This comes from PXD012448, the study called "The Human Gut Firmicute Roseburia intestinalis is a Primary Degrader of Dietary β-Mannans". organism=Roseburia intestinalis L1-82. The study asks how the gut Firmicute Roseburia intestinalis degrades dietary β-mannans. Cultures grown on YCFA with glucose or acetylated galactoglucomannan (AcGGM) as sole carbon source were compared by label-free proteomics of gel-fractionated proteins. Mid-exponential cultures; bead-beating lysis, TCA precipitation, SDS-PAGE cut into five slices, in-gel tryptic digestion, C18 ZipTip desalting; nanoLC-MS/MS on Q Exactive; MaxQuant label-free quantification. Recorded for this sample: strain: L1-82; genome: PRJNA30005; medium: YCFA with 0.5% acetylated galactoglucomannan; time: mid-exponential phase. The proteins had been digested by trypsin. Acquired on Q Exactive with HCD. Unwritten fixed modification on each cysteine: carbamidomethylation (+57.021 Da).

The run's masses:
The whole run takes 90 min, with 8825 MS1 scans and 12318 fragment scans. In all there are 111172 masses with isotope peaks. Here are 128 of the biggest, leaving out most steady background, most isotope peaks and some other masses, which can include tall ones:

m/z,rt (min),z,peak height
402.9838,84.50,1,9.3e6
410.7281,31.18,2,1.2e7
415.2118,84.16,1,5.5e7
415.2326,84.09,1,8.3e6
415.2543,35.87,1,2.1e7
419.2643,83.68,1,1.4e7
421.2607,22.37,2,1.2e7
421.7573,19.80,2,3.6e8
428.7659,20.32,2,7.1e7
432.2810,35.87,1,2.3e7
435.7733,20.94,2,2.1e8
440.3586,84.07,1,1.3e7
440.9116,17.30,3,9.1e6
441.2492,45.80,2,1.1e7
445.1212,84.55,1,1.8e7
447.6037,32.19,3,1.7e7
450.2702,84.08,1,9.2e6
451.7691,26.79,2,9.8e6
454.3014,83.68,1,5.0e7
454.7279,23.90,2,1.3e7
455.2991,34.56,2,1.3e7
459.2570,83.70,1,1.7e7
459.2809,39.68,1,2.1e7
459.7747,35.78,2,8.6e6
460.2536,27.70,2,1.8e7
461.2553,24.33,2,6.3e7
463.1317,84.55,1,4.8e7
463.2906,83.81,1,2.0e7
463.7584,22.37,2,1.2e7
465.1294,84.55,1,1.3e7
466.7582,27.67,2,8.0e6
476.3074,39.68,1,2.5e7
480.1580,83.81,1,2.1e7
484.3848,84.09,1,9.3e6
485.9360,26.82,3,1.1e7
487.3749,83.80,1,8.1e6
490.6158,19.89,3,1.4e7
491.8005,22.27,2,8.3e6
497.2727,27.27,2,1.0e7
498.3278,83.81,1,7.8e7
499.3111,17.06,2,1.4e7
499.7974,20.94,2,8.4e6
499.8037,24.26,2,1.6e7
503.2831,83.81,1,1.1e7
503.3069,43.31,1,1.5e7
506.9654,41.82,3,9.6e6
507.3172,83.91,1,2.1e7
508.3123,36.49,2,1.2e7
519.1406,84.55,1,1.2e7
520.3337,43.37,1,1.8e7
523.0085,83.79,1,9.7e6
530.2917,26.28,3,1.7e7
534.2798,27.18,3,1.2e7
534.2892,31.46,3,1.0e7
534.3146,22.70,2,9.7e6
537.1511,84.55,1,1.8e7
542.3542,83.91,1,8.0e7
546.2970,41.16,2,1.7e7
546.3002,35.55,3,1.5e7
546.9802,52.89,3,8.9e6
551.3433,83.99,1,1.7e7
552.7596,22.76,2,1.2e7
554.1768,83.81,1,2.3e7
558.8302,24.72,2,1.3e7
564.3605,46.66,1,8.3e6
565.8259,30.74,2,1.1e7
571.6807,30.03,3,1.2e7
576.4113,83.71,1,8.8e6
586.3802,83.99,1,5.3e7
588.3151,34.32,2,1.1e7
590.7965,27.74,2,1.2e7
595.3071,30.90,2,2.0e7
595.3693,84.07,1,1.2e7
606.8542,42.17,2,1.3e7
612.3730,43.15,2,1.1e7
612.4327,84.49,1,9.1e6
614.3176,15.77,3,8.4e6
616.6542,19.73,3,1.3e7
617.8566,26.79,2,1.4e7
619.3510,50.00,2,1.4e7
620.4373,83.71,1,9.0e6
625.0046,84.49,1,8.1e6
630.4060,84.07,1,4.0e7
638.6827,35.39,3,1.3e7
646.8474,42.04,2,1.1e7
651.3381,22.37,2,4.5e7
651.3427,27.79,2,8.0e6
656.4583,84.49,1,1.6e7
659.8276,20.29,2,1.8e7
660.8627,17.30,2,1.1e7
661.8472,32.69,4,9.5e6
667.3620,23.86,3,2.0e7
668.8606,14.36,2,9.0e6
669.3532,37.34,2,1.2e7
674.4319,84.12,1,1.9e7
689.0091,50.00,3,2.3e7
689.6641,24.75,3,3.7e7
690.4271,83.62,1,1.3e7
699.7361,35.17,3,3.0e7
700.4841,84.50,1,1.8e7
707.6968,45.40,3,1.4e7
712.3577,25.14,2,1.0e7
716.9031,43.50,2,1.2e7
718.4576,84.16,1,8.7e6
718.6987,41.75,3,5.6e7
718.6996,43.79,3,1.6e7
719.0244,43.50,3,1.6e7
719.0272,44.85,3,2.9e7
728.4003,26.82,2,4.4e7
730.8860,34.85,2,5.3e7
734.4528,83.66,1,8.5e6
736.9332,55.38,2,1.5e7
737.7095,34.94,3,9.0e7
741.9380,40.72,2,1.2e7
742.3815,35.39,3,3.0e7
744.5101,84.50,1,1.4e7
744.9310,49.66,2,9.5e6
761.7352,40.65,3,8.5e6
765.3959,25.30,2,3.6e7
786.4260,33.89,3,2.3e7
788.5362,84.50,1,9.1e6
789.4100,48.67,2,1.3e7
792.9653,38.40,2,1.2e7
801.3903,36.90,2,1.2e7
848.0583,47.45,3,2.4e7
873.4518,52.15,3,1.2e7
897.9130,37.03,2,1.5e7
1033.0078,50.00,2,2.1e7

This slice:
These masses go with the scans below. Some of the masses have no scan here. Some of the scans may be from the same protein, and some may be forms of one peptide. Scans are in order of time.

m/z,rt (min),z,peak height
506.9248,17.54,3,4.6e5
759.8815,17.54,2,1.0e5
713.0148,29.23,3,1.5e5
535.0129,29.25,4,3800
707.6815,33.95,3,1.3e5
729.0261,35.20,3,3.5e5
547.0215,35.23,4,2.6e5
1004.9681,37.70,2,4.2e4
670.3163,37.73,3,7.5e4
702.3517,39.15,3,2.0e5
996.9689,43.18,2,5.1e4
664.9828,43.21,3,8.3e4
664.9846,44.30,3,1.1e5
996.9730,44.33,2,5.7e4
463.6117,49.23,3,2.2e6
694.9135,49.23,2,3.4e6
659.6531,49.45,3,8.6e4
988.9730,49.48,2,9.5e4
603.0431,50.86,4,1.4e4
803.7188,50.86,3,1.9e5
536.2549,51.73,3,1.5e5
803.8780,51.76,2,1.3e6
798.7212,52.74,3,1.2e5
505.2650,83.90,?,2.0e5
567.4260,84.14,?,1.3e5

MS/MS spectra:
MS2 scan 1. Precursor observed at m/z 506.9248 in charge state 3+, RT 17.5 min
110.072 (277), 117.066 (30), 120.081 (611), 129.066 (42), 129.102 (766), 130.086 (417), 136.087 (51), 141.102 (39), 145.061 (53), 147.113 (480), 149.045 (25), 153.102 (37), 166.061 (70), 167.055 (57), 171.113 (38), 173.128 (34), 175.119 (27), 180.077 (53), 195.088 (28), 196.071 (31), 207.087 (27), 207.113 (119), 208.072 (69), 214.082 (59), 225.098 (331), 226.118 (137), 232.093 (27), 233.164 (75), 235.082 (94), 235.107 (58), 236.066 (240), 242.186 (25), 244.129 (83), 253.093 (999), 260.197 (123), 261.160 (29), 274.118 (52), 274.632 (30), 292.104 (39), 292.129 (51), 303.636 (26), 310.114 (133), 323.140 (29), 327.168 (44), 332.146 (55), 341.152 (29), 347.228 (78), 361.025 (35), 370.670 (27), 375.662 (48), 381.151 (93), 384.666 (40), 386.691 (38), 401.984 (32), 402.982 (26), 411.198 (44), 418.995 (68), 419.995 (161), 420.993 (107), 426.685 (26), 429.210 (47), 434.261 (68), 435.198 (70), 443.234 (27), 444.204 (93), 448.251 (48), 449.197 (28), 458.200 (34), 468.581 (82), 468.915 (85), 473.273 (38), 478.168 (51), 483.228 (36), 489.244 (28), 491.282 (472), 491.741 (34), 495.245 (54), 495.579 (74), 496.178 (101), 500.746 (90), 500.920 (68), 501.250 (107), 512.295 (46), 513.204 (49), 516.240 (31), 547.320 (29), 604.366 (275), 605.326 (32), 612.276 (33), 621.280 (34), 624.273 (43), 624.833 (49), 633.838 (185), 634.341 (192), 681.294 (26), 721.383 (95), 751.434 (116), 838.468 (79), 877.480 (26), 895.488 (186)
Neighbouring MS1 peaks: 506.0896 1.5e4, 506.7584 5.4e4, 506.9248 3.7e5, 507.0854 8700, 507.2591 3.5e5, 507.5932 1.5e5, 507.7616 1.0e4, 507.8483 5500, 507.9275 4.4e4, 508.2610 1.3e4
First choice: DHGADKGSFLGSSLK
Est. probability: 0.99
From: Orotate phosphoribosyltransferase (pyrE, C7G737)
Ion assignments: 147.11 = y1, 260.20 = y2, 347.23 = y3, 434.26 = y4, 491.28 = y5, 604.37 = y6, 751.43 = y7, 838.47 = y8, 895.49 = y9, 448.25 = y9++, 512.30 = y10++, 605.33 = y12++, 633.84 = y13++, 468.58 = y14+++, 253.09 = b2, 310.11 = b3, 381.15 = b4, 496.18 = b5, 624.27 = b6, 681.29 = b7, 341.15 = b7++, 384.67 = b8++, 458.20 = b9++, 129.10 = y1-H2O, 130.09 = y1-NH3, 242.19 = y2-H2O, 473.27 = y5-H2O, 877.48 = y9-H2O, 624.83 = y13-H2O++, 235.08 = b2-H2O, 292.10 = b3-H2O, 478.17 = b5-H2O, 303.64 = b6-H2O++, 332.15 = b7-H2O++, 375.66 = b8-H2O++, 449.20 = b9-H2O++, 621.28 = b13-H2O++, 225.10 = a2, 500.92 = p-H2O+++, 501.25 = p-NH3+++, 117.07 = GS-CO internal, 129.07 = GA internal, 145.06 = GS internal, 171.11 = LG internal, 195.09 = HG internal, 207.11 = SF-CO internal, 214.08 = GSS-H2O internal, 232.09 = GSS internal, 233.16 = FL-CO internal, 235.11 = SF internal, 244.13 = DK internal, 261.16 = FL internal, 274.12 = GSF-H2O internal, 292.13 = GSF internal, 110.07 = imm(H), 120.08 = imm(F), 468.92 = y14+++ iso1, 634.34 = y13++ iso1

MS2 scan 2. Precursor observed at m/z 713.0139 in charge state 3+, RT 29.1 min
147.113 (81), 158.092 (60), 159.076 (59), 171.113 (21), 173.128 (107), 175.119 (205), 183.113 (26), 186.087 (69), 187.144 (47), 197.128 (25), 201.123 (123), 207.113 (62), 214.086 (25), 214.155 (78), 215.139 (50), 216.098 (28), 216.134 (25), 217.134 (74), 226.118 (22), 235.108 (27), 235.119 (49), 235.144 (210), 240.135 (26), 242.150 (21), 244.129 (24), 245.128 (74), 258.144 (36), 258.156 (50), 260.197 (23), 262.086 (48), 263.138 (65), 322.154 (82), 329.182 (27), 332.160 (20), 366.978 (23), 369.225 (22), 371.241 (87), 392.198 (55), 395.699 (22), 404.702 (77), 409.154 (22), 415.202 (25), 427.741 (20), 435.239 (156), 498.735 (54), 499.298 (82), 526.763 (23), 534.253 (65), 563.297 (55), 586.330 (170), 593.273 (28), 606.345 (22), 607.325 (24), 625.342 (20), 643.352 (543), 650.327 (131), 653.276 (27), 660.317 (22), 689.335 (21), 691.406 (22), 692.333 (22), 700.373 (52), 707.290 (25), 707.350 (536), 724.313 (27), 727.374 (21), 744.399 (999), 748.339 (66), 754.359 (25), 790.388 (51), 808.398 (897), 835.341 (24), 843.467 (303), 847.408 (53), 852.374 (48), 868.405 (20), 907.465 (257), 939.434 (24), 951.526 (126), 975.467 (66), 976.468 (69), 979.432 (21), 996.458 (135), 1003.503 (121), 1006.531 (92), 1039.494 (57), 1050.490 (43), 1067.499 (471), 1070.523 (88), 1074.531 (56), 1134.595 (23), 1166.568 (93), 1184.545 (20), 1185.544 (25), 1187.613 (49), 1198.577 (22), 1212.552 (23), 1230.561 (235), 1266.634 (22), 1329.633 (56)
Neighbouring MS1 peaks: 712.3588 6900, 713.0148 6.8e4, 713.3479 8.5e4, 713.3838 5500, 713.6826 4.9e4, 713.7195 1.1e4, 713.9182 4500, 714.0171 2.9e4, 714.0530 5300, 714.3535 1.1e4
First choice: KSPFFM(ox)NAGAYVTGSQLM(ox)R
Est. probability: 0.99
From: Orotate phosphoribosyltransferase (pyrE, C7G737)
Ion assignments: 175.12 = y1, 322.15 = y2, 435.24 = y3, 563.30 = y4, 650.33 = y5, 707.35 = y6, 808.40 = y7, 404.70 = y7++, 907.47 = y8, 1070.52 = y9, 1198.58 = y11, 692.33 = y13++, 216.13 = b2, 607.33 = b5, 754.36 = b6, 868.41 = b7, 939.43 = b8, 996.46 = b9, 498.74 = b9++, 1067.50 = b10, 534.25 = b10++, 1230.56 = b11, 1329.63 = b12, 158.09 = y1-NH3, 258.16 = y2-CH4SO, 371.24 = y3-CH4SO, 499.30 = y4-CH4SO, 586.33 = y5-CH4SO, 643.35 = y6-CH4SO, 689.34 = y6-H2O, 744.40 = y7-CH4SO, 790.39 = y7-H2O, 395.70 = y7-H2O++, 843.47 = y8-CH4SO, 1006.53 = y9-CH4SO, 526.76 = y9-H2O++, 1134.60 = y11-CH4SO, 979.43 = b9-NH3, 1003.50 = b10-CH4SO, 1166.57 = b11-CH4SO, 1212.55 = b11-H2O, 159.08 = TG internal, 173.13 = VT-CO internal, 183.11 = VT-H2O internal, 186.09 = NA internal, 201.12 = VT internal, 207.11 = AY-CO internal, 214.16 = QL-CO internal, 216.10 = SQ internal, 217.13 = PF-CO internal, 235.11 = AY internal, 235.14 = YV-CO internal, 240.14 = VTG-H2O internal, 242.15 = QL internal, 245.13 = PF internal, 258.14 = VTG internal, 262.09 = M(ox)N internal, 263.14 = YV internal, 329.18 = SQL internal, 332.16 = SPF internal, 392.20 = PFF internal, 409.15 = FM(ox)N internal, 653.28 = PFFM(ox)N internal, 724.31 = PFFM(ox)NA internal

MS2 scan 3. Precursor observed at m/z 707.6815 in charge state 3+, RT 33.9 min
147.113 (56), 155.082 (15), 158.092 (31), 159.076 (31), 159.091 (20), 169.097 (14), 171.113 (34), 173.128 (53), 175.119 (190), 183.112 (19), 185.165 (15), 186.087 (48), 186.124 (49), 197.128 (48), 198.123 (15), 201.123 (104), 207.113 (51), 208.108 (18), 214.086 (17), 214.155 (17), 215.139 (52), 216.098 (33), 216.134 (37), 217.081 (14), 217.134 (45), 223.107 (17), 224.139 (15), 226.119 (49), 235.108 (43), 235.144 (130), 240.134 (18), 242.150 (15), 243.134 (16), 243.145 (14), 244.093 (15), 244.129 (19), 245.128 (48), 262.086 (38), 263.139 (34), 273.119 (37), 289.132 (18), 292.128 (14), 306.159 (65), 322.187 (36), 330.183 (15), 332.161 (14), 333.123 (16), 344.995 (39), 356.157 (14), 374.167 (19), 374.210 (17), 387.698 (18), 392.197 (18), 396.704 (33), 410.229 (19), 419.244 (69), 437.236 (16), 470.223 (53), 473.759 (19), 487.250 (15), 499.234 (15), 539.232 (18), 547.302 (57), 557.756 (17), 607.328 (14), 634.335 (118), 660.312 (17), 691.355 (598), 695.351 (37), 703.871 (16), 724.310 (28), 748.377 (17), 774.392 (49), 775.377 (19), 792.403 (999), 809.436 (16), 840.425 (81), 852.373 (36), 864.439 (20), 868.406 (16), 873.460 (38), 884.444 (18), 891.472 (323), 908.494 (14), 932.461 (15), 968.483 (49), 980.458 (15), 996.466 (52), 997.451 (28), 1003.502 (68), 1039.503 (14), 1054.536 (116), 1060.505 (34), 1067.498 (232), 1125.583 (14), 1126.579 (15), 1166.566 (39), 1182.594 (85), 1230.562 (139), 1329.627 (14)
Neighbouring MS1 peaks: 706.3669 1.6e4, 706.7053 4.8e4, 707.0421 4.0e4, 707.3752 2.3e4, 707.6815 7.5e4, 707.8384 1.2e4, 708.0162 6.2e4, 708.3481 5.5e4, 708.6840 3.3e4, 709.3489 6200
Compared with scan 2, the neutral mass is about 16.00 Da lighter. Shared peaks include scan 2's b2, b5, b7, b9, b10, b11, b12 and y1. Shifted by that mass: scan 2's y2 to 306.16, y3 to 419.24, y4 to 547.30, y5 to 634.34, y6 to 691.36.
First choice: KSPFFM(ox)NAGAYVTGSQLMR
Est. probability: 0.99
From: Orotate phosphoribosyltransferase (pyrE, C7G737)
Ion assignments: 175.12 = y1, 306.16 = y2, 419.24 = y3, 547.30 = y4, 634.34 = y5, 691.36 = y6, 792.40 = y7, 396.70 = y7++, 891.47 = y8, 1054.54 = y9, 1125.58 = y10, 1182.59 = y11, 216.13 = b2, 607.33 = b5, 868.41 = b7, 470.22 = b8++, 996.47 = b9, 1067.50 = b10, 1230.56 = b11, 1329.63 = b12, 158.09 = y1-NH3, 289.13 = y2-NH3, 774.39 = y7-H2O, 775.38 = y7-NH3, 387.70 = y7-H2O++, 873.46 = y8-H2O, 437.24 = y8-H2O++, 198.12 = b2-H2O, 932.46 = b9-CH4SO, 1003.50 = b10-CH4SO, 1166.57 = b11-CH4SO, 1039.50 = a10, 159.08 = TG internal, 173.13 = VT-CO internal, 183.11 = VT-H2O internal, 186.09 = NA internal, 201.12 = VT internal, 207.11 = AY-CO internal, 214.16 = QL-CO internal, 216.10 = SQ internal, 217.13 = PF-CO internal, 235.11 = AY internal, 235.14 = YV-CO internal, 242.15 = QL internal, 245.13 = PF internal, 262.09 = M(ox)N internal, 263.14 = YV internal, 273.12 = GSQ internal, 292.13 = GAY internal, 332.16 = SPF internal, 333.12 = M(ox)NA internal, 374.17 = TGSQ internal, 392.20 = PFF internal, 539.23 = PFFM(ox) internal, 724.31 = PFFM(ox)NA internal, 1126.58 = y10 iso1

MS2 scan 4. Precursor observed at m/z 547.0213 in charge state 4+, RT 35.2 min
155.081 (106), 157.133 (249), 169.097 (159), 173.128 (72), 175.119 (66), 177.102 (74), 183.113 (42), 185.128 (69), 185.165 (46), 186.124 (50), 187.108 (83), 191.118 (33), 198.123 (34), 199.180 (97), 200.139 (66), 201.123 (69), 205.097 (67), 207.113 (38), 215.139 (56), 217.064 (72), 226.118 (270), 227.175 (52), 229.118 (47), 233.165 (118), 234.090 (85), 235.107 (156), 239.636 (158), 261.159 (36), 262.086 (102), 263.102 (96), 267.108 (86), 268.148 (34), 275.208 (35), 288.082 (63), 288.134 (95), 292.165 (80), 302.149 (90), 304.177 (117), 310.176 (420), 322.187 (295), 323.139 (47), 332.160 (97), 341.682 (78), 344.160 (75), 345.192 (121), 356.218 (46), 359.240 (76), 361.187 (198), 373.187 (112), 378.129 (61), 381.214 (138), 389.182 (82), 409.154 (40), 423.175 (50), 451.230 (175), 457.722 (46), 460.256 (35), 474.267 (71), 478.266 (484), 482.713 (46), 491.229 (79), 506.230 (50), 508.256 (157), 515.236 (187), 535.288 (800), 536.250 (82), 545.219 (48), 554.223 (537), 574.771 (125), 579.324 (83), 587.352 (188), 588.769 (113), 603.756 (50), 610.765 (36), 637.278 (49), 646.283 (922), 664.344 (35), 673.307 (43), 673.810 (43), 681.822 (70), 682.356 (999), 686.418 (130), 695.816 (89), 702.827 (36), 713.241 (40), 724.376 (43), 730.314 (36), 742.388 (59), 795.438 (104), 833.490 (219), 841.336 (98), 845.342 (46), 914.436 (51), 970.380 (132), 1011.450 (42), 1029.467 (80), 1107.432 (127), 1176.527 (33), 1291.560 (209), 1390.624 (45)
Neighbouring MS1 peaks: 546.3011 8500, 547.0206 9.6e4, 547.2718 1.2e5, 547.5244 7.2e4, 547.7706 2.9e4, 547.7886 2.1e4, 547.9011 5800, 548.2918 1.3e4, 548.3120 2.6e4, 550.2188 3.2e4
First choice: AIHEKYGDDFDVLFGPAYK
Est. probability: 0.99
From: Orotate phosphoribosyltransferase (pyrE, C7G737)
Ion assignments: 310.18 = y2, 381.21 = y3, 478.27 = y4, 239.64 = y4++, 535.29 = y5, 268.15 = y5++, 682.36 = y6, 341.68 = y6++, 795.44 = y7, 185.13 = b2, 322.19 = b3, 451.23 = b4, 226.12 = b4++, 579.32 = b5, 742.39 = b6, 914.44 = b8, 457.72 = b8++, 1029.47 = b9, 515.24 = b9++, 1176.53 = b10, 588.77 = b10++, 1291.56 = b11, 646.28 = b11++, 1390.62 = b12, 695.82 = b12++, 292.17 = y2-H2O, 460.26 = y4-H2O, 304.18 = b3-H2O, 724.38 = b6-H2O, 1011.45 = b9-H2O, 506.23 = b9-H2O++, 637.28 = b11-H2O++, 157.13 = a2, 155.08 = GP internal, 169.10 = PA internal, 177.10 = FG-CO internal, 205.10 = FG internal, 207.11 = AY-CO internal, 233.17 = LF-CO internal, 235.11 = AY internal, 261.16 = LF internal, 263.10 = DF internal, 267.11 = HE internal, 288.08 = GDD internal, 302.15 = FGP internal, 332.16 = PAY internal, 373.19 = FGPA internal, 378.13 = DDF internal, 389.18 = GPAY internal

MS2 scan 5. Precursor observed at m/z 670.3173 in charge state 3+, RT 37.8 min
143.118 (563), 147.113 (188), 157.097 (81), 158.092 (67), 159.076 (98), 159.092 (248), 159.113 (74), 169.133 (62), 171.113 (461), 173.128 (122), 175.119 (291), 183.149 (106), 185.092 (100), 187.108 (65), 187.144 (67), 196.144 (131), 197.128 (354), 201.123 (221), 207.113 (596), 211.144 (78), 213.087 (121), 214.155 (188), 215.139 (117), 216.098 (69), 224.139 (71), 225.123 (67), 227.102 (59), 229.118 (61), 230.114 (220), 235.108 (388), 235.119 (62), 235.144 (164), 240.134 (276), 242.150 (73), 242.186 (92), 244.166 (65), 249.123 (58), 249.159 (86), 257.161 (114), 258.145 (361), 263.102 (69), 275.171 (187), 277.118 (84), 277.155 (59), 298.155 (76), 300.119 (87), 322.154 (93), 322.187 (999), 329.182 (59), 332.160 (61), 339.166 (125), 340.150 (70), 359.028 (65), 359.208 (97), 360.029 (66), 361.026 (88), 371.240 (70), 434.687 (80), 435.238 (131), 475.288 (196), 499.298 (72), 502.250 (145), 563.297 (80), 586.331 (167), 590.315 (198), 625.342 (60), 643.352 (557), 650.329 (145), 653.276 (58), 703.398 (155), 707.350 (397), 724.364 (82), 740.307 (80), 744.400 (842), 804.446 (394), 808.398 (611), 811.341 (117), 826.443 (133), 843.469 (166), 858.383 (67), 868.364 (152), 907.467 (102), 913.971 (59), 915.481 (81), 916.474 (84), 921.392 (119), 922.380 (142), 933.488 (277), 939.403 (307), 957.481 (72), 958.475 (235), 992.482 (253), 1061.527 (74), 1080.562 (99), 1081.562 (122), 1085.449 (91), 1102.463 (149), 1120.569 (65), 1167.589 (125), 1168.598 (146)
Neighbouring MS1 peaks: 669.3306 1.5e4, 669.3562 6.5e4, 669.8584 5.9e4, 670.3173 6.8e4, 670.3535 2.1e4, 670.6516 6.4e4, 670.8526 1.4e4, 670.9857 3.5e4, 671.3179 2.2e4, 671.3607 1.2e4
Against scan 2, the neutral mass is about 128.09 Da lighter. Recurring here: scan 2's y1, y2, y3, y4, y5, y6, y7 and y8. Shifted by that mass: scan 2's b7 to 740.31 (b6 here), b8 to 811.34 (b7 here), b9 to 868.36 (b8 here), b10 to 939.40 (b9 here), b11 to 1102.46 (b10 here).
First choice: SPFFM(ox)NAGAYVTGSQLM(ox)R
Est. probability: 0.99
From: Orotate phosphoribosyltransferase (pyrE, C7G737)
Ion assignments: 175.12 = y1, 322.15 = y2, 435.24 = y3, 563.30 = y4, 650.33 = y5, 707.35 = y6, 808.40 = y7, 907.47 = y8, 185.09 = b2, 332.16 = b3, 740.31 = b6, 811.34 = b7, 868.36 = b8, 939.40 = b9, 1102.46 = b10, 158.09 = y1-NH3, 371.24 = y3-CH4SO, 499.30 = y4-CH4SO, 586.33 = y5-CH4SO, 643.35 = y6-CH4SO, 744.40 = y7-CH4SO, 843.47 = y8-CH4SO, 921.39 = b9-H2O, 922.38 = b9-NH3, 1085.45 = b10-NH3, 157.10 = a2
Apparently also in the isolation window: GLSFETLDSIQK, charge 2, m/z 669.35; its peaks: 147.11 = y1, 171.11 = b2, 258.15 = b3, 275.17 = y2, 475.29 = y4, 590.32 = y5, 703.40 = y6, 804.45 = y7, 933.49 = y8, 1080.56 = y9, 1167.59 = y10

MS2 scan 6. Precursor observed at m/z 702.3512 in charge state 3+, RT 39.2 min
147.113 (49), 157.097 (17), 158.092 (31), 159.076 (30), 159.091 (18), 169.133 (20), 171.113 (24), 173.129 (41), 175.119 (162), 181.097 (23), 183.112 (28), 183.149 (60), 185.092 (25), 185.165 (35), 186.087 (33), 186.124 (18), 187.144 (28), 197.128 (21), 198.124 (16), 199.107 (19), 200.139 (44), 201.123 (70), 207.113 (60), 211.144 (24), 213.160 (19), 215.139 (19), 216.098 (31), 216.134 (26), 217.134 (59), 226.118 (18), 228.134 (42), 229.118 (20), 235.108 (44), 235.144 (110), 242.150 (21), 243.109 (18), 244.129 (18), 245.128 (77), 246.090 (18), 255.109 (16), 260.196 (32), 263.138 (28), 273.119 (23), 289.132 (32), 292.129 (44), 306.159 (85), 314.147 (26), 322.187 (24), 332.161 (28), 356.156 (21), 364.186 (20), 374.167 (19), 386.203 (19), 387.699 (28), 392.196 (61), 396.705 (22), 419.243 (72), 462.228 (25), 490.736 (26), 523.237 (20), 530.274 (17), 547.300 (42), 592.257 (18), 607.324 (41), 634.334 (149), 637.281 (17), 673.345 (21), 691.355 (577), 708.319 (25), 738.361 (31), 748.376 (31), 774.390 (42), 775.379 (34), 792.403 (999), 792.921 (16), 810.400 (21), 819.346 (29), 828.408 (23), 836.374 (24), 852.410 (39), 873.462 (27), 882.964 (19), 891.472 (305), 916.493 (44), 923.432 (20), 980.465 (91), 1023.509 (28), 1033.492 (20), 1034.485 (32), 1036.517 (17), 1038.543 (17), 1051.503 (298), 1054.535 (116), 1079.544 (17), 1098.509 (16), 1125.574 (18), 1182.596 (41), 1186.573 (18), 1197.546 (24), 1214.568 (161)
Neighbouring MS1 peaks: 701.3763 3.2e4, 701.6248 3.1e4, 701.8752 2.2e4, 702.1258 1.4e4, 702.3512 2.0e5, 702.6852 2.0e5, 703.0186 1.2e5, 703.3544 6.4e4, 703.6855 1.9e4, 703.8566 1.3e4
Against scan 3, this peptide measures about 15.99 Da lighter. Shared peaks include scan 3's y5, y6, y7, y7++, y8, y9, y10 and y11. Shifted by that mass, divided by the ion's charge: that scan's b7 to 852.41, b8++ to 462.23, b9 to 980.47, b10 to 1051.50, b11 to 1214.57.
First choice: KSPFFMNAGAYVTGSQLMR
Est. probability: 0.99
From: Orotate phosphoribosyltransferase (pyrE, C7G737)
Ion assignments: 175.12 = y1, 306.16 = y2, 419.24 = y3, 547.30 = y4, 634.33 = y5, 691.36 = y6, 792.40 = y7, 396.71 = y7++, 891.47 = y8, 1054.54 = y9, 1125.57 = y10, 1182.60 = y11, 216.13 = b2, 157.10 = b3++, 607.32 = b5, 738.36 = b6, 852.41 = b7, 462.23 = b8++, 980.47 = b9, 490.74 = b9++, 1051.50 = b10, 1214.57 = b11, 158.09 = y1-NH3, 289.13 = y2-NH3, 530.27 = y4-NH3, 673.35 = y6-H2O, 774.39 = y7-H2O, 775.38 = y7-NH3, 387.70 = y7-H2O++, 873.46 = y8-H2O, 1036.52 = y9-H2O, 198.12 = b2-H2O, 199.11 = b2-NH3, 1033.49 = b10-H2O, 1034.49 = b10-NH3, 1197.55 = b11-NH3, 1023.51 = a10, 1186.57 = a11, 159.08 = TG internal, 173.13 = VT-CO internal, 183.11 = VT-H2O internal, 185.09 = SP internal, 186.09 = NA internal, 201.12 = VT internal, 207.11 = AY-CO internal, 216.10 = SQ internal, 217.13 = PF-CO internal, 235.11 = AY internal, 235.14 = YV-CO internal, 242.15 = QL internal, 243.11 = NAG internal, 245.13 = PF internal, 246.09 = MN internal, 255.11 = GSQ-H2O internal, 263.14 = YV internal, 273.12 = GSQ internal, 292.13 = GAY internal, 314.15 = NAGA internal, 332.16 = SPF internal, 364.19 = YVT internal, 374.17 = TGSQ internal, 386.20 = GSQL internal, 392.20 = PFF internal, 523.24 = PFFM internal, 637.28 = PFFMN internal, 708.32 = PFFMNA internal

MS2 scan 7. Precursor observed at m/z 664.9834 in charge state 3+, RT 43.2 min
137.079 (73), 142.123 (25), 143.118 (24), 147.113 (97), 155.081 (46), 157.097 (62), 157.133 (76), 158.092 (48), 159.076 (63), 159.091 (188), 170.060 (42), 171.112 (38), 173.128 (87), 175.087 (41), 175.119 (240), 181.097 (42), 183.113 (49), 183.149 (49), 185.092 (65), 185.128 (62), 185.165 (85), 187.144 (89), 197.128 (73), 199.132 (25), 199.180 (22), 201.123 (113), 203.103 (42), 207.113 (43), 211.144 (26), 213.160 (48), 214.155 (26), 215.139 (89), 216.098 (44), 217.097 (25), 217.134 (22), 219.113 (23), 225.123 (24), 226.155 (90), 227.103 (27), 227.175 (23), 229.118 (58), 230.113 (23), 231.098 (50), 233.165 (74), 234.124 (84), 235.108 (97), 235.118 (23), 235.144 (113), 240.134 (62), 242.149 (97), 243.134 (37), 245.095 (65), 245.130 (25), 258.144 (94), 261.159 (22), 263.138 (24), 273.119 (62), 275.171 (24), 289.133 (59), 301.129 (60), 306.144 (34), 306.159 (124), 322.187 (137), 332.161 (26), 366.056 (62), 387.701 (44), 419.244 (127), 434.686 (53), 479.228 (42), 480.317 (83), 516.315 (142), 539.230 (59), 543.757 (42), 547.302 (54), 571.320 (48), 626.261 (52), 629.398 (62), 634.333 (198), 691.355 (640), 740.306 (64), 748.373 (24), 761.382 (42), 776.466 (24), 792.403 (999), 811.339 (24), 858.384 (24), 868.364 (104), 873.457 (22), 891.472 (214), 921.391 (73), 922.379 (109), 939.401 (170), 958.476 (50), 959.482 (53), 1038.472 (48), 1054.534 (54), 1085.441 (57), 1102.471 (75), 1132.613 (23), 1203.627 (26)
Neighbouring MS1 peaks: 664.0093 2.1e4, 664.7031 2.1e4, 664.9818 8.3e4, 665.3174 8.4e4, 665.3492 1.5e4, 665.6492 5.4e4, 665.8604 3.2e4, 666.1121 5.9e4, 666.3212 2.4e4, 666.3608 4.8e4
Against scan 5, the neutral mass is about 16.00 Da lighter. Shared peaks include that scan's b2, b3, b6, b7, b8, b9, b10 and y1. Moved by the same mass: that scan's y2 to 306.16, y3 to 419.24, y4 to 547.30, y5 to 634.33, y6 to 691.36.
First choice: SPFFM(ox)NAGAYVTGSQLMR
Est. probability: 0.99
From: Orotate phosphoribosyltransferase (pyrE, C7G737)
Ion assignments: 175.12 = y1, 306.16 = y2, 419.24 = y3, 547.30 = y4, 634.33 = y5, 691.36 = y6, 792.40 = y7, 891.47 = y8, 1054.53 = y9, 185.09 = b2, 332.16 = b3, 479.23 = b4, 626.26 = b5, 740.31 = b6, 811.34 = b7, 868.36 = b8, 939.40 = b9, 1102.47 = b10, 158.09 = y1-NH3, 289.13 = y2-NH3, 387.70 = y7-H2O++, 873.46 = y8-H2O, 921.39 = b9-H2O, 922.38 = b9-NH3, 1038.47 = b10-CH4SO, 1085.44 = b10-NH3, 157.10 = a2, 159.08 = TG internal, 173.13 = VT-CO internal, 183.11 = VT-H2O internal, 201.12 = VT internal, 207.11 = AY-CO internal, 214.16 = QL-CO internal, 216.10 = SQ internal, 217.13 = PF-CO internal, 235.11 = AY internal, 235.14 = YV-CO internal, 240.13 = VTG-H2O internal, 242.15 = QL internal, 245.13 = PF internal, 258.14 = VTG internal, 263.14 = YV internal, 273.12 = GSQ internal, 539.23 = PFFM(ox) internal

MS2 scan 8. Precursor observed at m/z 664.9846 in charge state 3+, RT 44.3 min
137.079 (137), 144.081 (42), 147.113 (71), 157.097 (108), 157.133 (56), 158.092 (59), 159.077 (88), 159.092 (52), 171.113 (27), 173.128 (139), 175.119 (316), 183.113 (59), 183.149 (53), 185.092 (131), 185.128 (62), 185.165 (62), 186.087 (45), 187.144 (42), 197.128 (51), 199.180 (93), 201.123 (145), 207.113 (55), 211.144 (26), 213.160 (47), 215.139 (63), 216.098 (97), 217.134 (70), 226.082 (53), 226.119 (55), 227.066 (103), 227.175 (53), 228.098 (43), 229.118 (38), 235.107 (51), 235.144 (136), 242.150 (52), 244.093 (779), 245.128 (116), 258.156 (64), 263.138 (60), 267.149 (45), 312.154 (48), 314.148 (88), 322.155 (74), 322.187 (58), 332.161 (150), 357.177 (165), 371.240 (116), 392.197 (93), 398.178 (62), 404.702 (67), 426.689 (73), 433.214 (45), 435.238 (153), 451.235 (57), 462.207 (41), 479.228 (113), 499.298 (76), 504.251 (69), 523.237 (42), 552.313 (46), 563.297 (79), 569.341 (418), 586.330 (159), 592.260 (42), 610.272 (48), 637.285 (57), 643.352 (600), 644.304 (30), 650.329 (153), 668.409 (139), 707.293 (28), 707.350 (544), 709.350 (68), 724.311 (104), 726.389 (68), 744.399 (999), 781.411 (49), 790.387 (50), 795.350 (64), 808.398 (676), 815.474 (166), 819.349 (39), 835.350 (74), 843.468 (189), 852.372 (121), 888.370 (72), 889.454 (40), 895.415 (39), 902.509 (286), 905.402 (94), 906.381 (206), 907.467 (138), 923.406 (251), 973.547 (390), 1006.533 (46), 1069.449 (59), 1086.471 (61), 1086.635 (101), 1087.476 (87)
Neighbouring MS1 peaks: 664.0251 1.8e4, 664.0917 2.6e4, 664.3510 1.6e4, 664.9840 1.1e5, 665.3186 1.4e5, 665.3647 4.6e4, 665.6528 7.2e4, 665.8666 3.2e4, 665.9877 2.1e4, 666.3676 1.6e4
Same precursor as scan 7. A modification may sit on another residue here, which would move the fragments between the two sites. The peaks in common include that scan's b2, b3, b4 and y1.
First choice: SPFFMNAGAYVTGSQLM(ox)R
Est. probability: 0.99
From: Orotate phosphoribosyltransferase (pyrE, C7G737)
Ion assignments: 175.12 = y1, 322.16 = y2, 435.24 = y3, 563.30 = y4, 650.33 = y5, 707.35 = y6, 808.40 = y7, 404.70 = y7++, 907.47 = y8, 185.09 = b2, 332.16 = b3, 479.23 = b4, 610.27 = b5, 724.31 = b6, 795.35 = b7, 852.37 = b8, 923.41 = b9, 1086.47 = b10, 158.09 = y1-NH3, 258.16 = y2-CH4SO, 371.24 = y3-CH4SO, 499.30 = y4-CH4SO, 586.33 = y5-CH4SO, 643.35 = y6-CH4SO, 744.40 = y7-CH4SO, 790.39 = y7-H2O, 843.47 = y8-CH4SO, 889.45 = y8-H2O, 1006.53 = y9-CH4SO, 314.15 = b3-H2O, 592.26 = b5-H2O, 707.29 = b6-NH3, 835.35 = b8-NH3, 905.40 = b9-H2O, 906.38 = b9-NH3, 1069.45 = b10-NH3, 157.10 = a2, 451.24 = a4, 895.42 = a9, 392.20 = PFF internal, 523.24 = PFFM internal, 637.29 = PFFMN internal

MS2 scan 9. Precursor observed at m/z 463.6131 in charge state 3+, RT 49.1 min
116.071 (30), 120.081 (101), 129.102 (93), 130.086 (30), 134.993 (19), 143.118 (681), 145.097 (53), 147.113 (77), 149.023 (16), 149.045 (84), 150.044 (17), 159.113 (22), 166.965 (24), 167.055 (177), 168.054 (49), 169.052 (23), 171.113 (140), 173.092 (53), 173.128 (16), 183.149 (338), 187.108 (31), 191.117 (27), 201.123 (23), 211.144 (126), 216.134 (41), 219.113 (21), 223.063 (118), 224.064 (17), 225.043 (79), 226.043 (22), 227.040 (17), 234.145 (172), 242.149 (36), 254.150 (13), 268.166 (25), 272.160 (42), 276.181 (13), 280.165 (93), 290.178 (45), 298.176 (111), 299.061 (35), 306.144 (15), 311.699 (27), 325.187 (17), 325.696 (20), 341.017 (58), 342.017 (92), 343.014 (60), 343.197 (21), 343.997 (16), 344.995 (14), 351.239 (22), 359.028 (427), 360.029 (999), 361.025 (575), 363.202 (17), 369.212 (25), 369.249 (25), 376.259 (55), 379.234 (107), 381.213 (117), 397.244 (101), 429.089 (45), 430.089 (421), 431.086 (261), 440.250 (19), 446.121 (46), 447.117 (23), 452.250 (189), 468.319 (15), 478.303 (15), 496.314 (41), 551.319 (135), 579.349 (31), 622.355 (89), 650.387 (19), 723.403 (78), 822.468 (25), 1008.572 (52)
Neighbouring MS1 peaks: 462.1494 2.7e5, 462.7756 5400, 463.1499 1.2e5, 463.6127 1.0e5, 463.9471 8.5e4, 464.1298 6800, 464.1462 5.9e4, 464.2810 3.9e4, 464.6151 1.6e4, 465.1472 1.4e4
First choice: GIPISVVTAVAFSK
Est. probability: 0.99
From: Orotate phosphoribosyltransferase (pyrE, C7G737)
Ion assignments: 147.11 = y1, 234.15 = y2, 381.21 = y3, 452.25 = y4, 551.32 = y5, 622.36 = y6, 723.40 = y7, 822.47 = y8, 1008.57 = y10, 171.11 = b2, 268.17 = b3, 129.10 = y1-H2O, 130.09 = y1-NH3, 216.13 = y2-H2O, 363.20 = y3-H2O, 143.12 = a2, 242.15 = AVA internal, 254.15 = VTA-H2O internal, 272.16 = VTA internal, 280.17 = PIS-H2O internal, 298.18 = PIS internal, 306.14 = AFS internal, 343.20 = TAVA internal, 397.24 = PISV internal, 496.31 = PISVV internal, 120.08 = imm(F)

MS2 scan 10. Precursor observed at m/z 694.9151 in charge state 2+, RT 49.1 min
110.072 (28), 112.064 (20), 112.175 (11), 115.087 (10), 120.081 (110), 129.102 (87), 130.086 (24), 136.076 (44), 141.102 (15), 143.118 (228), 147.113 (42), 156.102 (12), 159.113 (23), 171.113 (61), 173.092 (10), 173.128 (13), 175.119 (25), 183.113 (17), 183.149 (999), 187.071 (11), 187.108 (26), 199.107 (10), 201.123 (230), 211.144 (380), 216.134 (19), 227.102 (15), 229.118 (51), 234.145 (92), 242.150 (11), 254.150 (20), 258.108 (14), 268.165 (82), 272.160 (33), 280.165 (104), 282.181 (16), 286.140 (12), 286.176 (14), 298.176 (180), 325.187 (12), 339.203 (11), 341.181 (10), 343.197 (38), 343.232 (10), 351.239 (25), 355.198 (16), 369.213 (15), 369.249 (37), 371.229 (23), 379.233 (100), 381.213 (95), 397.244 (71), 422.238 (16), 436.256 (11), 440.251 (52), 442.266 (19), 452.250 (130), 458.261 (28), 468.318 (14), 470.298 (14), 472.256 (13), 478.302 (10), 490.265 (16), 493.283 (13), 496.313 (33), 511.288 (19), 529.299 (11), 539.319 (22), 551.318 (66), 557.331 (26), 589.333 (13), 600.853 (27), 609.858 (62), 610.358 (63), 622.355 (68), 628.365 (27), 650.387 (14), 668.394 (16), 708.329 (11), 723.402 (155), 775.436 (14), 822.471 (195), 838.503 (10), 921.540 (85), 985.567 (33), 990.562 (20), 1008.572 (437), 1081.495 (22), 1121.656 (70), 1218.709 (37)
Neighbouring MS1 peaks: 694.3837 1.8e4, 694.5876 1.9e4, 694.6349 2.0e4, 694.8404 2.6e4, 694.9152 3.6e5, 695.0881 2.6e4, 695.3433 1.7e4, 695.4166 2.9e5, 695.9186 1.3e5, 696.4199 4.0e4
Same neutral mass as scan 9, at another charge and at about the same time. Shared peaks include that scan's y2, y3, y4, y5, y6, y7, y8 and y10.
First choice: GIPISVVTAVAFSK
Est. probability: 0.99
From: Orotate phosphoribosyltransferase (pyrE, C7G737)
Ion assignments: 147.11 = y1, 234.15 = y2, 381.21 = y3, 452.25 = y4, 551.32 = y5, 622.36 = y6, 723.40 = y7, 822.47 = y8, 921.54 = y9, 1008.57 = y10, 1121.66 = y11, 1218.71 = y12, 609.86 = y12++, 171.11 = b2, 268.17 = b3, 838.50 = b9, 129.10 = y1-H2O, 130.09 = y1-NH3, 216.13 = y2-H2O, 990.56 = y10-H2O, 600.85 = y12-H2O++, 143.12 = a2, 242.15 = AVA internal, 254.15 = VTA-H2O internal, 272.16 = VTA internal, 280.17 = PIS-H2O internal, 286.18 = SVV internal, 298.18 = PIS internal, 343.20 = TAVA internal, 371.23 = VVTA internal, 397.24 = PISV internal, 496.31 = PISVV internal, 120.08 = imm(F), 610.36 = y12++ iso1

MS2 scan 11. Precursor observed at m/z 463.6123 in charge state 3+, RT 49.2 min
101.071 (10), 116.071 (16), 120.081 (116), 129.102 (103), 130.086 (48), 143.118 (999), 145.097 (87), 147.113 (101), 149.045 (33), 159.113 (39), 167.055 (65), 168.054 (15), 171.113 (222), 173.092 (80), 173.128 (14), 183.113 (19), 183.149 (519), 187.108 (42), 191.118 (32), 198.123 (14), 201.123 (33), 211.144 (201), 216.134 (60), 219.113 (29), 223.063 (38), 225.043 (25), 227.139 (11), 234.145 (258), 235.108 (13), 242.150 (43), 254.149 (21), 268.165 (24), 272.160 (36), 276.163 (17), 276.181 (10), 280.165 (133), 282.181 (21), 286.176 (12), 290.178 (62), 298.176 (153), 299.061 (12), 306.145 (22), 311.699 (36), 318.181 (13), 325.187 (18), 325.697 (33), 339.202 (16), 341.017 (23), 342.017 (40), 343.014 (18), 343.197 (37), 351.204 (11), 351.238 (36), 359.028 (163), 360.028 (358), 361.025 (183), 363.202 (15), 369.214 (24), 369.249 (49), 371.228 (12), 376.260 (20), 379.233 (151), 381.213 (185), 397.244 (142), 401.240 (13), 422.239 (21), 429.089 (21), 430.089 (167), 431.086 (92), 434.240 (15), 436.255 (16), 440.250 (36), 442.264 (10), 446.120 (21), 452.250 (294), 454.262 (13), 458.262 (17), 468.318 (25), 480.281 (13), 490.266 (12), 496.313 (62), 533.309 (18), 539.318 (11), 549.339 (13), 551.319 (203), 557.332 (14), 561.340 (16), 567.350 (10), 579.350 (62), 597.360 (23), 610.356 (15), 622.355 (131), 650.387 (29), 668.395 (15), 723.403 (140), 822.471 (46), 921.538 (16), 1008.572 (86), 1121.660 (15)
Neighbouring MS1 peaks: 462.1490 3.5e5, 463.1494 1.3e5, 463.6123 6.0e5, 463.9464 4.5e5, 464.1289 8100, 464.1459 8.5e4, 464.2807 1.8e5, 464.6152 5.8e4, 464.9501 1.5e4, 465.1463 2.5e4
Same neutral mass as scan 10, in a different charge state and at about the same time. Recurring here: scan 10's y4, y5, y6, y7, y8, y9, y10 and y11.
First choice: GIPISVVTAVAFSK
Est. probability: 0.99
From: Orotate phosphoribosyltransferase (pyrE, C7G737)
Ion assignments: 147.11 = y1, 234.15 = y2, 381.21 = y3, 452.25 = y4, 551.32 = y5, 276.16 = y5++, 622.36 = y6, 723.40 = y7, 822.47 = y8, 921.54 = y9, 1008.57 = y10, 1121.66 = y11, 171.11 = b2, 268.17 = b3, 567.35 = b6, 129.10 = y1-H2O, 130.09 = y1-NH3, 216.13 = y2-H2O, 363.20 = y3-H2O, 434.24 = y4-H2O, 533.31 = y5-H2O, 549.34 = b6-H2O, 143.12 = a2, 145.10 = TA-CO internal, 159.11 = SV-CO internal, 173.09 = TA internal, 173.13 = IS-CO internal, 183.11 = IS-H2O internal, 183.15 = IP-CO internal, 187.11 = SV internal, 191.12 = AF-CO internal, 201.12 = IS internal, 211.14 = IP internal, 219.11 = AF internal, 235.11 = FS internal, 242.15 = AVA internal, 254.15 = VTA-H2O internal, 272.16 = VTA internal, 280.17 = PIS-H2O internal, 286.18 = SVV internal, 298.18 = PIS internal, 306.15 = AFS internal, 318.18 = VAF internal, 343.20 = TAVA internal, 371.23 = VVTA internal, 397.24 = PISV internal, 496.31 = PISVV internal, 597.36 = PISVVT internal, 120.08 = imm(F)

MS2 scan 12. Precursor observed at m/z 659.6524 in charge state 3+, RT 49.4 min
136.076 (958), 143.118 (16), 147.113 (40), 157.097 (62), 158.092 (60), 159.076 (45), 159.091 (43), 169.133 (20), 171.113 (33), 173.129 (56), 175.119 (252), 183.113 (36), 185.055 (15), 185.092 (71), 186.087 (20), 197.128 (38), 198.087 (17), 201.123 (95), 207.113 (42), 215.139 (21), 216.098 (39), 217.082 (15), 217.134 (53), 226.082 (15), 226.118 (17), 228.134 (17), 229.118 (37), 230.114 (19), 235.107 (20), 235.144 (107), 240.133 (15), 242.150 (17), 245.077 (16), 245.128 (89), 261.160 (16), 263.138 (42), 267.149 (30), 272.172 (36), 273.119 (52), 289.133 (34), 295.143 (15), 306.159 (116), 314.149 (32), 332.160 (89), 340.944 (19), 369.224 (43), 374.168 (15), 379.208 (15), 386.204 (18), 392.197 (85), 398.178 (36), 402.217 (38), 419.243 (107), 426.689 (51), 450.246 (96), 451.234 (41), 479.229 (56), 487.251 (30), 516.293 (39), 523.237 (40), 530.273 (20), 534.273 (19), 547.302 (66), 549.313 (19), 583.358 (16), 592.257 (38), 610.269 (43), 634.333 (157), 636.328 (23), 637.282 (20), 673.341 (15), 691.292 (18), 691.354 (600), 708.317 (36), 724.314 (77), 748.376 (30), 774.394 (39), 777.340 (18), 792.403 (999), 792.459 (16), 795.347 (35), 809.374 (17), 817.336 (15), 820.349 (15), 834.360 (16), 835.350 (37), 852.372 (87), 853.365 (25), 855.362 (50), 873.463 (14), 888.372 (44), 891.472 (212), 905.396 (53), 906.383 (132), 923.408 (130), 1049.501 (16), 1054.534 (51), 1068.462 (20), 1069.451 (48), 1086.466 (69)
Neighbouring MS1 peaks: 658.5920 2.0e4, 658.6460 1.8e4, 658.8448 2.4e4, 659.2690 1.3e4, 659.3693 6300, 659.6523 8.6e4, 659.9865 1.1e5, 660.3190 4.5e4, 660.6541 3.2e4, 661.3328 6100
Compared with scan 7, this peptide measures about 15.99 Da lighter. The peaks in common include scan 7's y2, y3, y4, y5, y6, y7, y8 and y9. Shifted by that mass: scan 7's b5 to 610.27, b6 to 724.31, b7 to 795.35, b8 to 852.37, b9 to 923.41.
First choice: SPFFMNAGAYVTGSQLMR
Est. probability: 0.99
From: Orotate phosphoribosyltransferase (pyrE, C7G737)
Ion assignments: 175.12 = y1, 306.16 = y2, 419.24 = y3, 547.30 = y4, 634.33 = y5, 691.35 = y6, 792.40 = y7, 891.47 = y8, 1054.53 = y9, 185.09 = b2, 332.16 = b3, 479.23 = b4, 610.27 = b5, 724.31 = b6, 795.35 = b7, 852.37 = b8, 923.41 = b9, 1086.47 = b10, 158.09 = y1-NH3, 289.13 = y2-NH3, 402.22 = y3-NH3, 530.27 = y4-NH3, 673.34 = y6-H2O, 774.39 = y7-H2O, 873.46 = y8-H2O, 314.15 = b3-H2O, 592.26 = b5-H2O, 777.34 = b7-H2O, 834.36 = b8-H2O, 835.35 = b8-NH3, 905.40 = b9-H2O, 906.38 = b9-NH3, 1068.46 = b10-H2O, 1069.45 = b10-NH3, 157.10 = a2, 451.23 = a4, 159.08 = TG internal, 173.13 = VT-CO internal, 183.11 = VT-H2O internal, 186.09 = NA internal, 198.09 = SQ-H2O internal, 201.12 = VT internal, 207.11 = AY-CO internal, 216.10 = SQ internal, 217.13 = PF-CO internal, 235.11 = AY internal, 235.14 = YV-CO internal, 242.15 = QL internal, 245.13 = PF internal, 263.14 = YV internal, 267.15 = FF-CO internal, 273.12 = GSQ internal, 295.14 = FF internal, 374.17 = TGSQ internal, 386.20 = GSQL internal, 392.20 = PFF internal, 523.24 = PFFM internal, 637.28 = PFFMN internal, 708.32 = PFFMNA internal, 136.08 = imm(Y)

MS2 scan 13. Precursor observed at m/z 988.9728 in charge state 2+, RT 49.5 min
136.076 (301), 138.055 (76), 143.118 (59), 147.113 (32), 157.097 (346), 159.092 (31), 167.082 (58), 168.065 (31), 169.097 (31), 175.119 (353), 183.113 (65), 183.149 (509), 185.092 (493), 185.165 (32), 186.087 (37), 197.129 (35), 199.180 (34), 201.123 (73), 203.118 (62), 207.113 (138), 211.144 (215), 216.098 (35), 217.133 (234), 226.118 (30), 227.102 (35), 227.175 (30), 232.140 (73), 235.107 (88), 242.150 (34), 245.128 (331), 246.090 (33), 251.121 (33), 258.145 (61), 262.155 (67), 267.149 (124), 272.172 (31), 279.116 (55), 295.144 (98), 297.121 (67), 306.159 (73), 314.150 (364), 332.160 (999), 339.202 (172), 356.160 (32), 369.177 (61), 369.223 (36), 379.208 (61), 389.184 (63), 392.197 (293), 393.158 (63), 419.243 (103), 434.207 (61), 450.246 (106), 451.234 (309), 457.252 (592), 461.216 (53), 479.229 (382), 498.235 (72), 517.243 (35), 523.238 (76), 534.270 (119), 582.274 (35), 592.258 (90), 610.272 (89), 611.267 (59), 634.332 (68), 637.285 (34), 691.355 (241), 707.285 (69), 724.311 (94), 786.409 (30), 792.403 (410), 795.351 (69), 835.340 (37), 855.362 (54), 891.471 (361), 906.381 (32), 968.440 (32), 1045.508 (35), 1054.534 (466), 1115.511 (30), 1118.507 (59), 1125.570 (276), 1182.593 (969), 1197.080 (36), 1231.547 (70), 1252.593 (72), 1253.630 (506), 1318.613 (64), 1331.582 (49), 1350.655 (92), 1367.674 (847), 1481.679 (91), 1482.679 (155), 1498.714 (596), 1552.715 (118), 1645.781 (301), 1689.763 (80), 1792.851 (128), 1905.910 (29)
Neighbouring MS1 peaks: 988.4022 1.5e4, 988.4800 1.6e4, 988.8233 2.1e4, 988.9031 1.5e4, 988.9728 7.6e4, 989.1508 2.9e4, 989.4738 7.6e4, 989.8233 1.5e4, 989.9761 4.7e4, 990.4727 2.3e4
The same neutral mass as scan 12, at another charge and at about the same time. Recurring here: scan 12's y1, y2, y3, y5, y6, y7, y8 and y9.
First choice: SPFFMNAGAYVTGSQLMR
Est. probability: 0.99
From: Orotate phosphoribosyltransferase (pyrE, C7G737)
Ion assignments: 175.12 = y1, 306.16 = y2, 419.24 = y3, 634.33 = y5, 691.36 = y6, 792.40 = y7, 891.47 = y8, 1054.53 = y9, 1125.57 = y10, 1182.59 = y11, 1253.63 = y12, 1367.67 = y13, 1498.71 = y14, 1645.78 = y15, 1792.85 = y16, 185.09 = b2, 332.16 = b3, 479.23 = b4, 610.27 = b5, 724.31 = b6, 795.35 = b7, 1350.66 = y13-NH3, 1481.68 = y14-NH3, 167.08 = b2-H2O, 314.15 = b3-H2O, 461.22 = b4-H2O, 592.26 = b5-H2O, 707.29 = b6-NH3, 835.34 = b8-NH3, 906.38 = b9-NH3, 157.10 = a2, 451.23 = a4, 582.27 = a5, 183.11 = VT-H2O internal, 186.09 = NA internal, 201.12 = VT internal, 207.11 = AY-CO internal, 216.10 = SQ internal, 217.13 = PF-CO internal, 235.11 = AY internal, 242.15 = QL internal, 245.13 = PF internal, 246.09 = MN internal, 251.12 = FM-CO internal, 258.15 = VTG internal, 267.15 = FF-CO internal, 279.12 = FM internal, 295.14 = FF internal, 392.20 = PFF internal, 393.16 = FMN internal, 523.24 = PFFM internal, 637.29 = PFFMN internal, 136.08 = imm(Y), 1482.68 = y14-NH3 iso1

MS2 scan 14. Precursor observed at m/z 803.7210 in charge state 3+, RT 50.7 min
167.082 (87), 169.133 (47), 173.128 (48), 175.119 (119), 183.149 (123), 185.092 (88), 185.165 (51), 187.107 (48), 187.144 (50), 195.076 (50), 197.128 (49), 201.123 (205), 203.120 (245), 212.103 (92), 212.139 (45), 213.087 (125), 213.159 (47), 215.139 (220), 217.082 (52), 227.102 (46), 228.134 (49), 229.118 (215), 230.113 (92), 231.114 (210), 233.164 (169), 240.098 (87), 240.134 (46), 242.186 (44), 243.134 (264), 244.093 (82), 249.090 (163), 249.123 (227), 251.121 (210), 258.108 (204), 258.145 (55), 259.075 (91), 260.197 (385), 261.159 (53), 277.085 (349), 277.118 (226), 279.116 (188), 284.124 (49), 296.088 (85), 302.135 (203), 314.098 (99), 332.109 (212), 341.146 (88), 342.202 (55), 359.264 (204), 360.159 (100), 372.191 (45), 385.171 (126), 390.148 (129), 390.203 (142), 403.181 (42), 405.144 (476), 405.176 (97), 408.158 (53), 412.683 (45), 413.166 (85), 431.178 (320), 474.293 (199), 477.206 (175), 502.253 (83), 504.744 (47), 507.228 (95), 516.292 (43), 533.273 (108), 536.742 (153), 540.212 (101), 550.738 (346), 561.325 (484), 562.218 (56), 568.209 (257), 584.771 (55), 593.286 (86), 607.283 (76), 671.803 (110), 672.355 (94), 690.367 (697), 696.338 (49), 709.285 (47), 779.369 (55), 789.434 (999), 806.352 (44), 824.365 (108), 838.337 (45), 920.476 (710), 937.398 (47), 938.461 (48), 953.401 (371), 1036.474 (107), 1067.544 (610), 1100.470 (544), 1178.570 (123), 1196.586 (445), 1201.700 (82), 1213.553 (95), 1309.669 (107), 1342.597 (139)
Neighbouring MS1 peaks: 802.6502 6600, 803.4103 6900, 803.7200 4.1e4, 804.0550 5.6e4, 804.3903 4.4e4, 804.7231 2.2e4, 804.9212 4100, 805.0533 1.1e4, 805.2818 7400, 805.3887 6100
First choice: M(ox)EQYKQEFIEFMVESDVLK
Est. probability: 0.99
From: Orotate phosphoribosyltransferase (pyrE, C7G737)
Ion assignments: 260.20 = y2, 359.26 = y3, 474.29 = y4, 561.33 = y5, 690.37 = y6, 789.43 = y7, 920.48 = y8, 1067.54 = y9, 1196.59 = y10, 1309.67 = y11, 277.09 = b2, 405.14 = b3, 568.21 = b4, 824.37 = b6, 412.68 = b6++, 953.40 = b7, 477.21 = b7++, 1100.47 = b8, 550.74 = b8++, 1213.55 = b9, 607.28 = b9++, 1342.60 = b10, 671.80 = b10++, 242.19 = y2-H2O, 672.36 = y6-H2O, 1178.57 = y10-H2O, 213.09 = b2-CH4SO, 259.08 = b2-H2O, 341.15 = b3-CH4SO, 806.35 = b6-H2O, 1036.47 = b8-CH4SO, 249.09 = a2, 540.21 = a4, 185.17 = VL-CO internal, 201.12 = VE-CO internal, 203.12 = MV-CO internal, 213.16 = VL internal, 215.14 = IE-CO internal, 217.08 = ES internal, 229.12 = VE internal, 230.11 = EQ-CO internal, 231.11 = MV internal, 233.16 = FI-CO internal, 240.10 = EQ-H2O internal, 243.13 = IE internal, 249.12 = EF-CO internal, 251.12 = FM-CO internal, 258.11 = EQ internal, 261.16 = FI internal, 277.12 = EF internal, 279.12 = FM internal, 284.12 = SDV-H2O internal, 302.14 = SDV internal, 314.10 = ESD-H2O internal, 332.11 = ESD internal, 360.16 = MVE internal, 372.19 = EFI-H2O internal, 390.15 = EFM-H2O internal, 390.20 = EFI internal, 405.18 = QEF internal, 408.16 = EFM internal, 431.18 = VESD internal, 507.23 = EFMV internal, 533.27 = KQEF internal

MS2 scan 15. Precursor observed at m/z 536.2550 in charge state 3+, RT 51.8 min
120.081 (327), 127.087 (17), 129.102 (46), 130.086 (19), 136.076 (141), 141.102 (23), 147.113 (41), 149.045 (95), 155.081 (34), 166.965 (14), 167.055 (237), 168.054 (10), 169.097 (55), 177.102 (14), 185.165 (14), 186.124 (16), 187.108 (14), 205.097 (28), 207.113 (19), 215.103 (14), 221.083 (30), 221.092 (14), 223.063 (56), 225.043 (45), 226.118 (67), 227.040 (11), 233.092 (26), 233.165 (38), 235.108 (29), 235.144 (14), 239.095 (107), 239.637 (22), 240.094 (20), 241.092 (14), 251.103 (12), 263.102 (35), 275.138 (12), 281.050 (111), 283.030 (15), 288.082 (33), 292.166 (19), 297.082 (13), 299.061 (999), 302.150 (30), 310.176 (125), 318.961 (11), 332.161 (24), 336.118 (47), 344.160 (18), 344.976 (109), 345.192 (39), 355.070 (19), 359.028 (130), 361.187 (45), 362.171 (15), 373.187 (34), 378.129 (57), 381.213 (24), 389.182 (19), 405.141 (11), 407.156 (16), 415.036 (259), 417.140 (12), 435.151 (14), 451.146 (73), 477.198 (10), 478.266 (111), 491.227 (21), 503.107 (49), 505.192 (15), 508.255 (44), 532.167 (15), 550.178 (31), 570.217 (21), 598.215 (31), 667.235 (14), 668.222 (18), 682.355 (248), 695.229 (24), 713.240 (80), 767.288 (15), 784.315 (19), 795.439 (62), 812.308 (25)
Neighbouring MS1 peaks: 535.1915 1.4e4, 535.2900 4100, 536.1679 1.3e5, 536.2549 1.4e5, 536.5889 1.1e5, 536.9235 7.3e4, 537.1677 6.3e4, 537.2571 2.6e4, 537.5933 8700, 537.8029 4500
Against scan 4, this peptide measures about 578.31 Da lighter. Recurring here: scan 4's y2, y3, y4, y4++, y6 and y7. Moved by the same mass: scan 4's b8 to 336.12 (b3 here), b9 to 451.15 (b4 here), b10 to 598.22 (b5 here), b11 to 713.24 (b6 here), b12 to 812.31 (b7 here).
First choice: YGDDFDVLFGPAYK
Est. probability: 0.99
From: Orotate phosphoribosyltransferase (pyrE, C7G737)
Ion assignments: 147.11 = y1, 310.18 = y2, 381.21 = y3, 478.27 = y4, 239.64 = y4++, 682.36 = y6, 795.44 = y7, 221.09 = b2, 336.12 = b3, 451.15 = b4, 598.22 = b5, 713.24 = b6, 812.31 = b7, 129.10 = y1-H2O, 130.09 = y1-NH3, 292.17 = y2-H2O, 695.23 = b6-H2O, 570.22 = a5, 784.32 = a7, 226.12 = GPA internal, 288.08 = GDD internal, 302.15 = FGP internal, 332.16 = PAY internal, 362.17 = FDV internal, 373.19 = FGPA internal, 378.13 = DDF internal, 389.18 = GPAY internal, 435.15 = GDDF internal, 477.20 = DFDV internal, 120.08 = imm(F), 136.08 = imm(Y)

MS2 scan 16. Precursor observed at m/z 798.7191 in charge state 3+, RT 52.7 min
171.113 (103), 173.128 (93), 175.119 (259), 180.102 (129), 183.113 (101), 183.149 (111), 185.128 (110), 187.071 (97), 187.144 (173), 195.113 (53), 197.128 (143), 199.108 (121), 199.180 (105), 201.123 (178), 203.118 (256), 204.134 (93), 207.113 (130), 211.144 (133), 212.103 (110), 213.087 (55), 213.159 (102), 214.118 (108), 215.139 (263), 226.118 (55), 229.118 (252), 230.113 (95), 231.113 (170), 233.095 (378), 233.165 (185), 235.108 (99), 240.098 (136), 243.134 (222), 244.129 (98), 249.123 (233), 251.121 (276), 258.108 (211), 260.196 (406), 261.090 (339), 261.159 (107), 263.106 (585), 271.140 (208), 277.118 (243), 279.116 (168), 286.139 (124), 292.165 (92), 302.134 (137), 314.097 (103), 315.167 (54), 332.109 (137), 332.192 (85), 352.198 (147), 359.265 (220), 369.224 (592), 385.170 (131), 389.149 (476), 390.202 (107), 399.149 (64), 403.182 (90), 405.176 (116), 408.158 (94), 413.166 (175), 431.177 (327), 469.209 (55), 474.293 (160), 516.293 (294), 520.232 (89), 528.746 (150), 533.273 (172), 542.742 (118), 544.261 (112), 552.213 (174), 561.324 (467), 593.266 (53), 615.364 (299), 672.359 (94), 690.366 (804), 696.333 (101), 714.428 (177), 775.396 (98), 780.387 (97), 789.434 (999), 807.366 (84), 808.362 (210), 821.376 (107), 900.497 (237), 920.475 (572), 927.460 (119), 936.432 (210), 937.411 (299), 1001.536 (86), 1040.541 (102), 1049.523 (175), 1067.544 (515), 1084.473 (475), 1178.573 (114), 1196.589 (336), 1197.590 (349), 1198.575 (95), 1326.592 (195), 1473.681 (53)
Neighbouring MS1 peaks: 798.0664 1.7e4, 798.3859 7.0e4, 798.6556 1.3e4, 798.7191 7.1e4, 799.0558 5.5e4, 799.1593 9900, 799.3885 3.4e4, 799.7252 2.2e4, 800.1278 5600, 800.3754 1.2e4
First choice: MEQYKQEFIEFMVESDVLK via the M+1 peak
Est. probability: 0.99
From: Orotate phosphoribosyltransferase (pyrE, C7G737)
Ion assignments: 260.20 = y2, 359.27 = y3, 474.29 = y4, 561.32 = y5, 690.37 = y6, 789.43 = y7, 920.48 = y8, 1067.54 = y9, 1196.59 = y10, 261.09 = b2, 389.15 = b3, 552.21 = b4, 808.36 = b6, 937.41 = b7, 469.21 = b7++, 1084.47 = b8, 542.74 = b8++, 1326.59 = b10, 1473.68 = b11, 672.36 = y6-H2O, 1049.52 = y9-H2O, 1178.57 = y10-H2O, 233.10 = a2, 302.13 = SDV internal, 314.10 = ESD-H2O internal, 332.11 = ESD internal, 390.20 = EFI internal, 405.18 = QEF internal, 408.16 = EFM internal, 431.18 = VESD internal, 533.27 = KQEF internal, 1197.59 = y10 iso1

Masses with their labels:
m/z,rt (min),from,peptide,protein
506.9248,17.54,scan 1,DHGADKGSFLGSSLK,pyrE
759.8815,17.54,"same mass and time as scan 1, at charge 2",DHGADKGSFLGSSLK,pyrE
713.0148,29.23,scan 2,KSPFFM(ox)NAGAYVTGSQLM(ox)R,pyrE
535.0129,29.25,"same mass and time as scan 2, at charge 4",KSPFFM(ox)NAGAYVTGSQLM(ox)R,pyrE
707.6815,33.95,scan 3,KSPFFM(ox)NAGAYVTGSQLMR,pyrE
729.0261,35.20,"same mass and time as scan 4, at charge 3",AIHEKYGDDFDVLFGPAYK,pyrE
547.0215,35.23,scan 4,AIHEKYGDDFDVLFGPAYK,pyrE
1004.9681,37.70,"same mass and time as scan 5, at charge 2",SPFFM(ox)NAGAYVTGSQLM(ox)R,pyrE
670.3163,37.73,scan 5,SPFFM(ox)NAGAYVTGSQLM(ox)R,pyrE
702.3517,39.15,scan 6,KSPFFMNAGAYVTGSQLMR,pyrE
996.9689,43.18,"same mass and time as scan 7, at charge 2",SPFFM(ox)NAGAYVTGSQLMR,pyrE
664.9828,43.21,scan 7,SPFFM(ox)NAGAYVTGSQLMR,pyrE
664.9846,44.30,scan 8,SPFFMNAGAYVTGSQLM(ox)R,pyrE
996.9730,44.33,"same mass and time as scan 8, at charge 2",SPFFMNAGAYVTGSQLM(ox)R,pyrE
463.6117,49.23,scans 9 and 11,GIPISVVTAVAFSK,pyrE
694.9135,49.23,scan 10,GIPISVVTAVAFSK,pyrE
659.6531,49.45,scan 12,SPFFMNAGAYVTGSQLMR,pyrE
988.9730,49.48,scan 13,SPFFMNAGAYVTGSQLMR,pyrE
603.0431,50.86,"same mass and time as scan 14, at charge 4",M(ox)EQYKQEFIEFMVESDVLK,pyrE
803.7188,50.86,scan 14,M(ox)EQYKQEFIEFMVESDVLK,pyrE
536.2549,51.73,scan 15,YGDDFDVLFGPAYK,pyrE
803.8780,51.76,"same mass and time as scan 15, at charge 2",YGDDFDVLFGPAYK,pyrE
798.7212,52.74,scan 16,MEQYKQEFIEFMVESDVLK via the M+1 peak,pyrE
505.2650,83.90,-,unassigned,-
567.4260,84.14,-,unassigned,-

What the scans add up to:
- Scans 1, 2, 3, 4, 5, 6, 7, 8, 9, 10, 11, 12, 13, 14, 15 and 16: 7 peptides of Orotate phosphoribosyltransferase (pyrE, C7G737). These scans cover residues 37-55, 66-84, 92-124 and 141-155 of its 262 residues.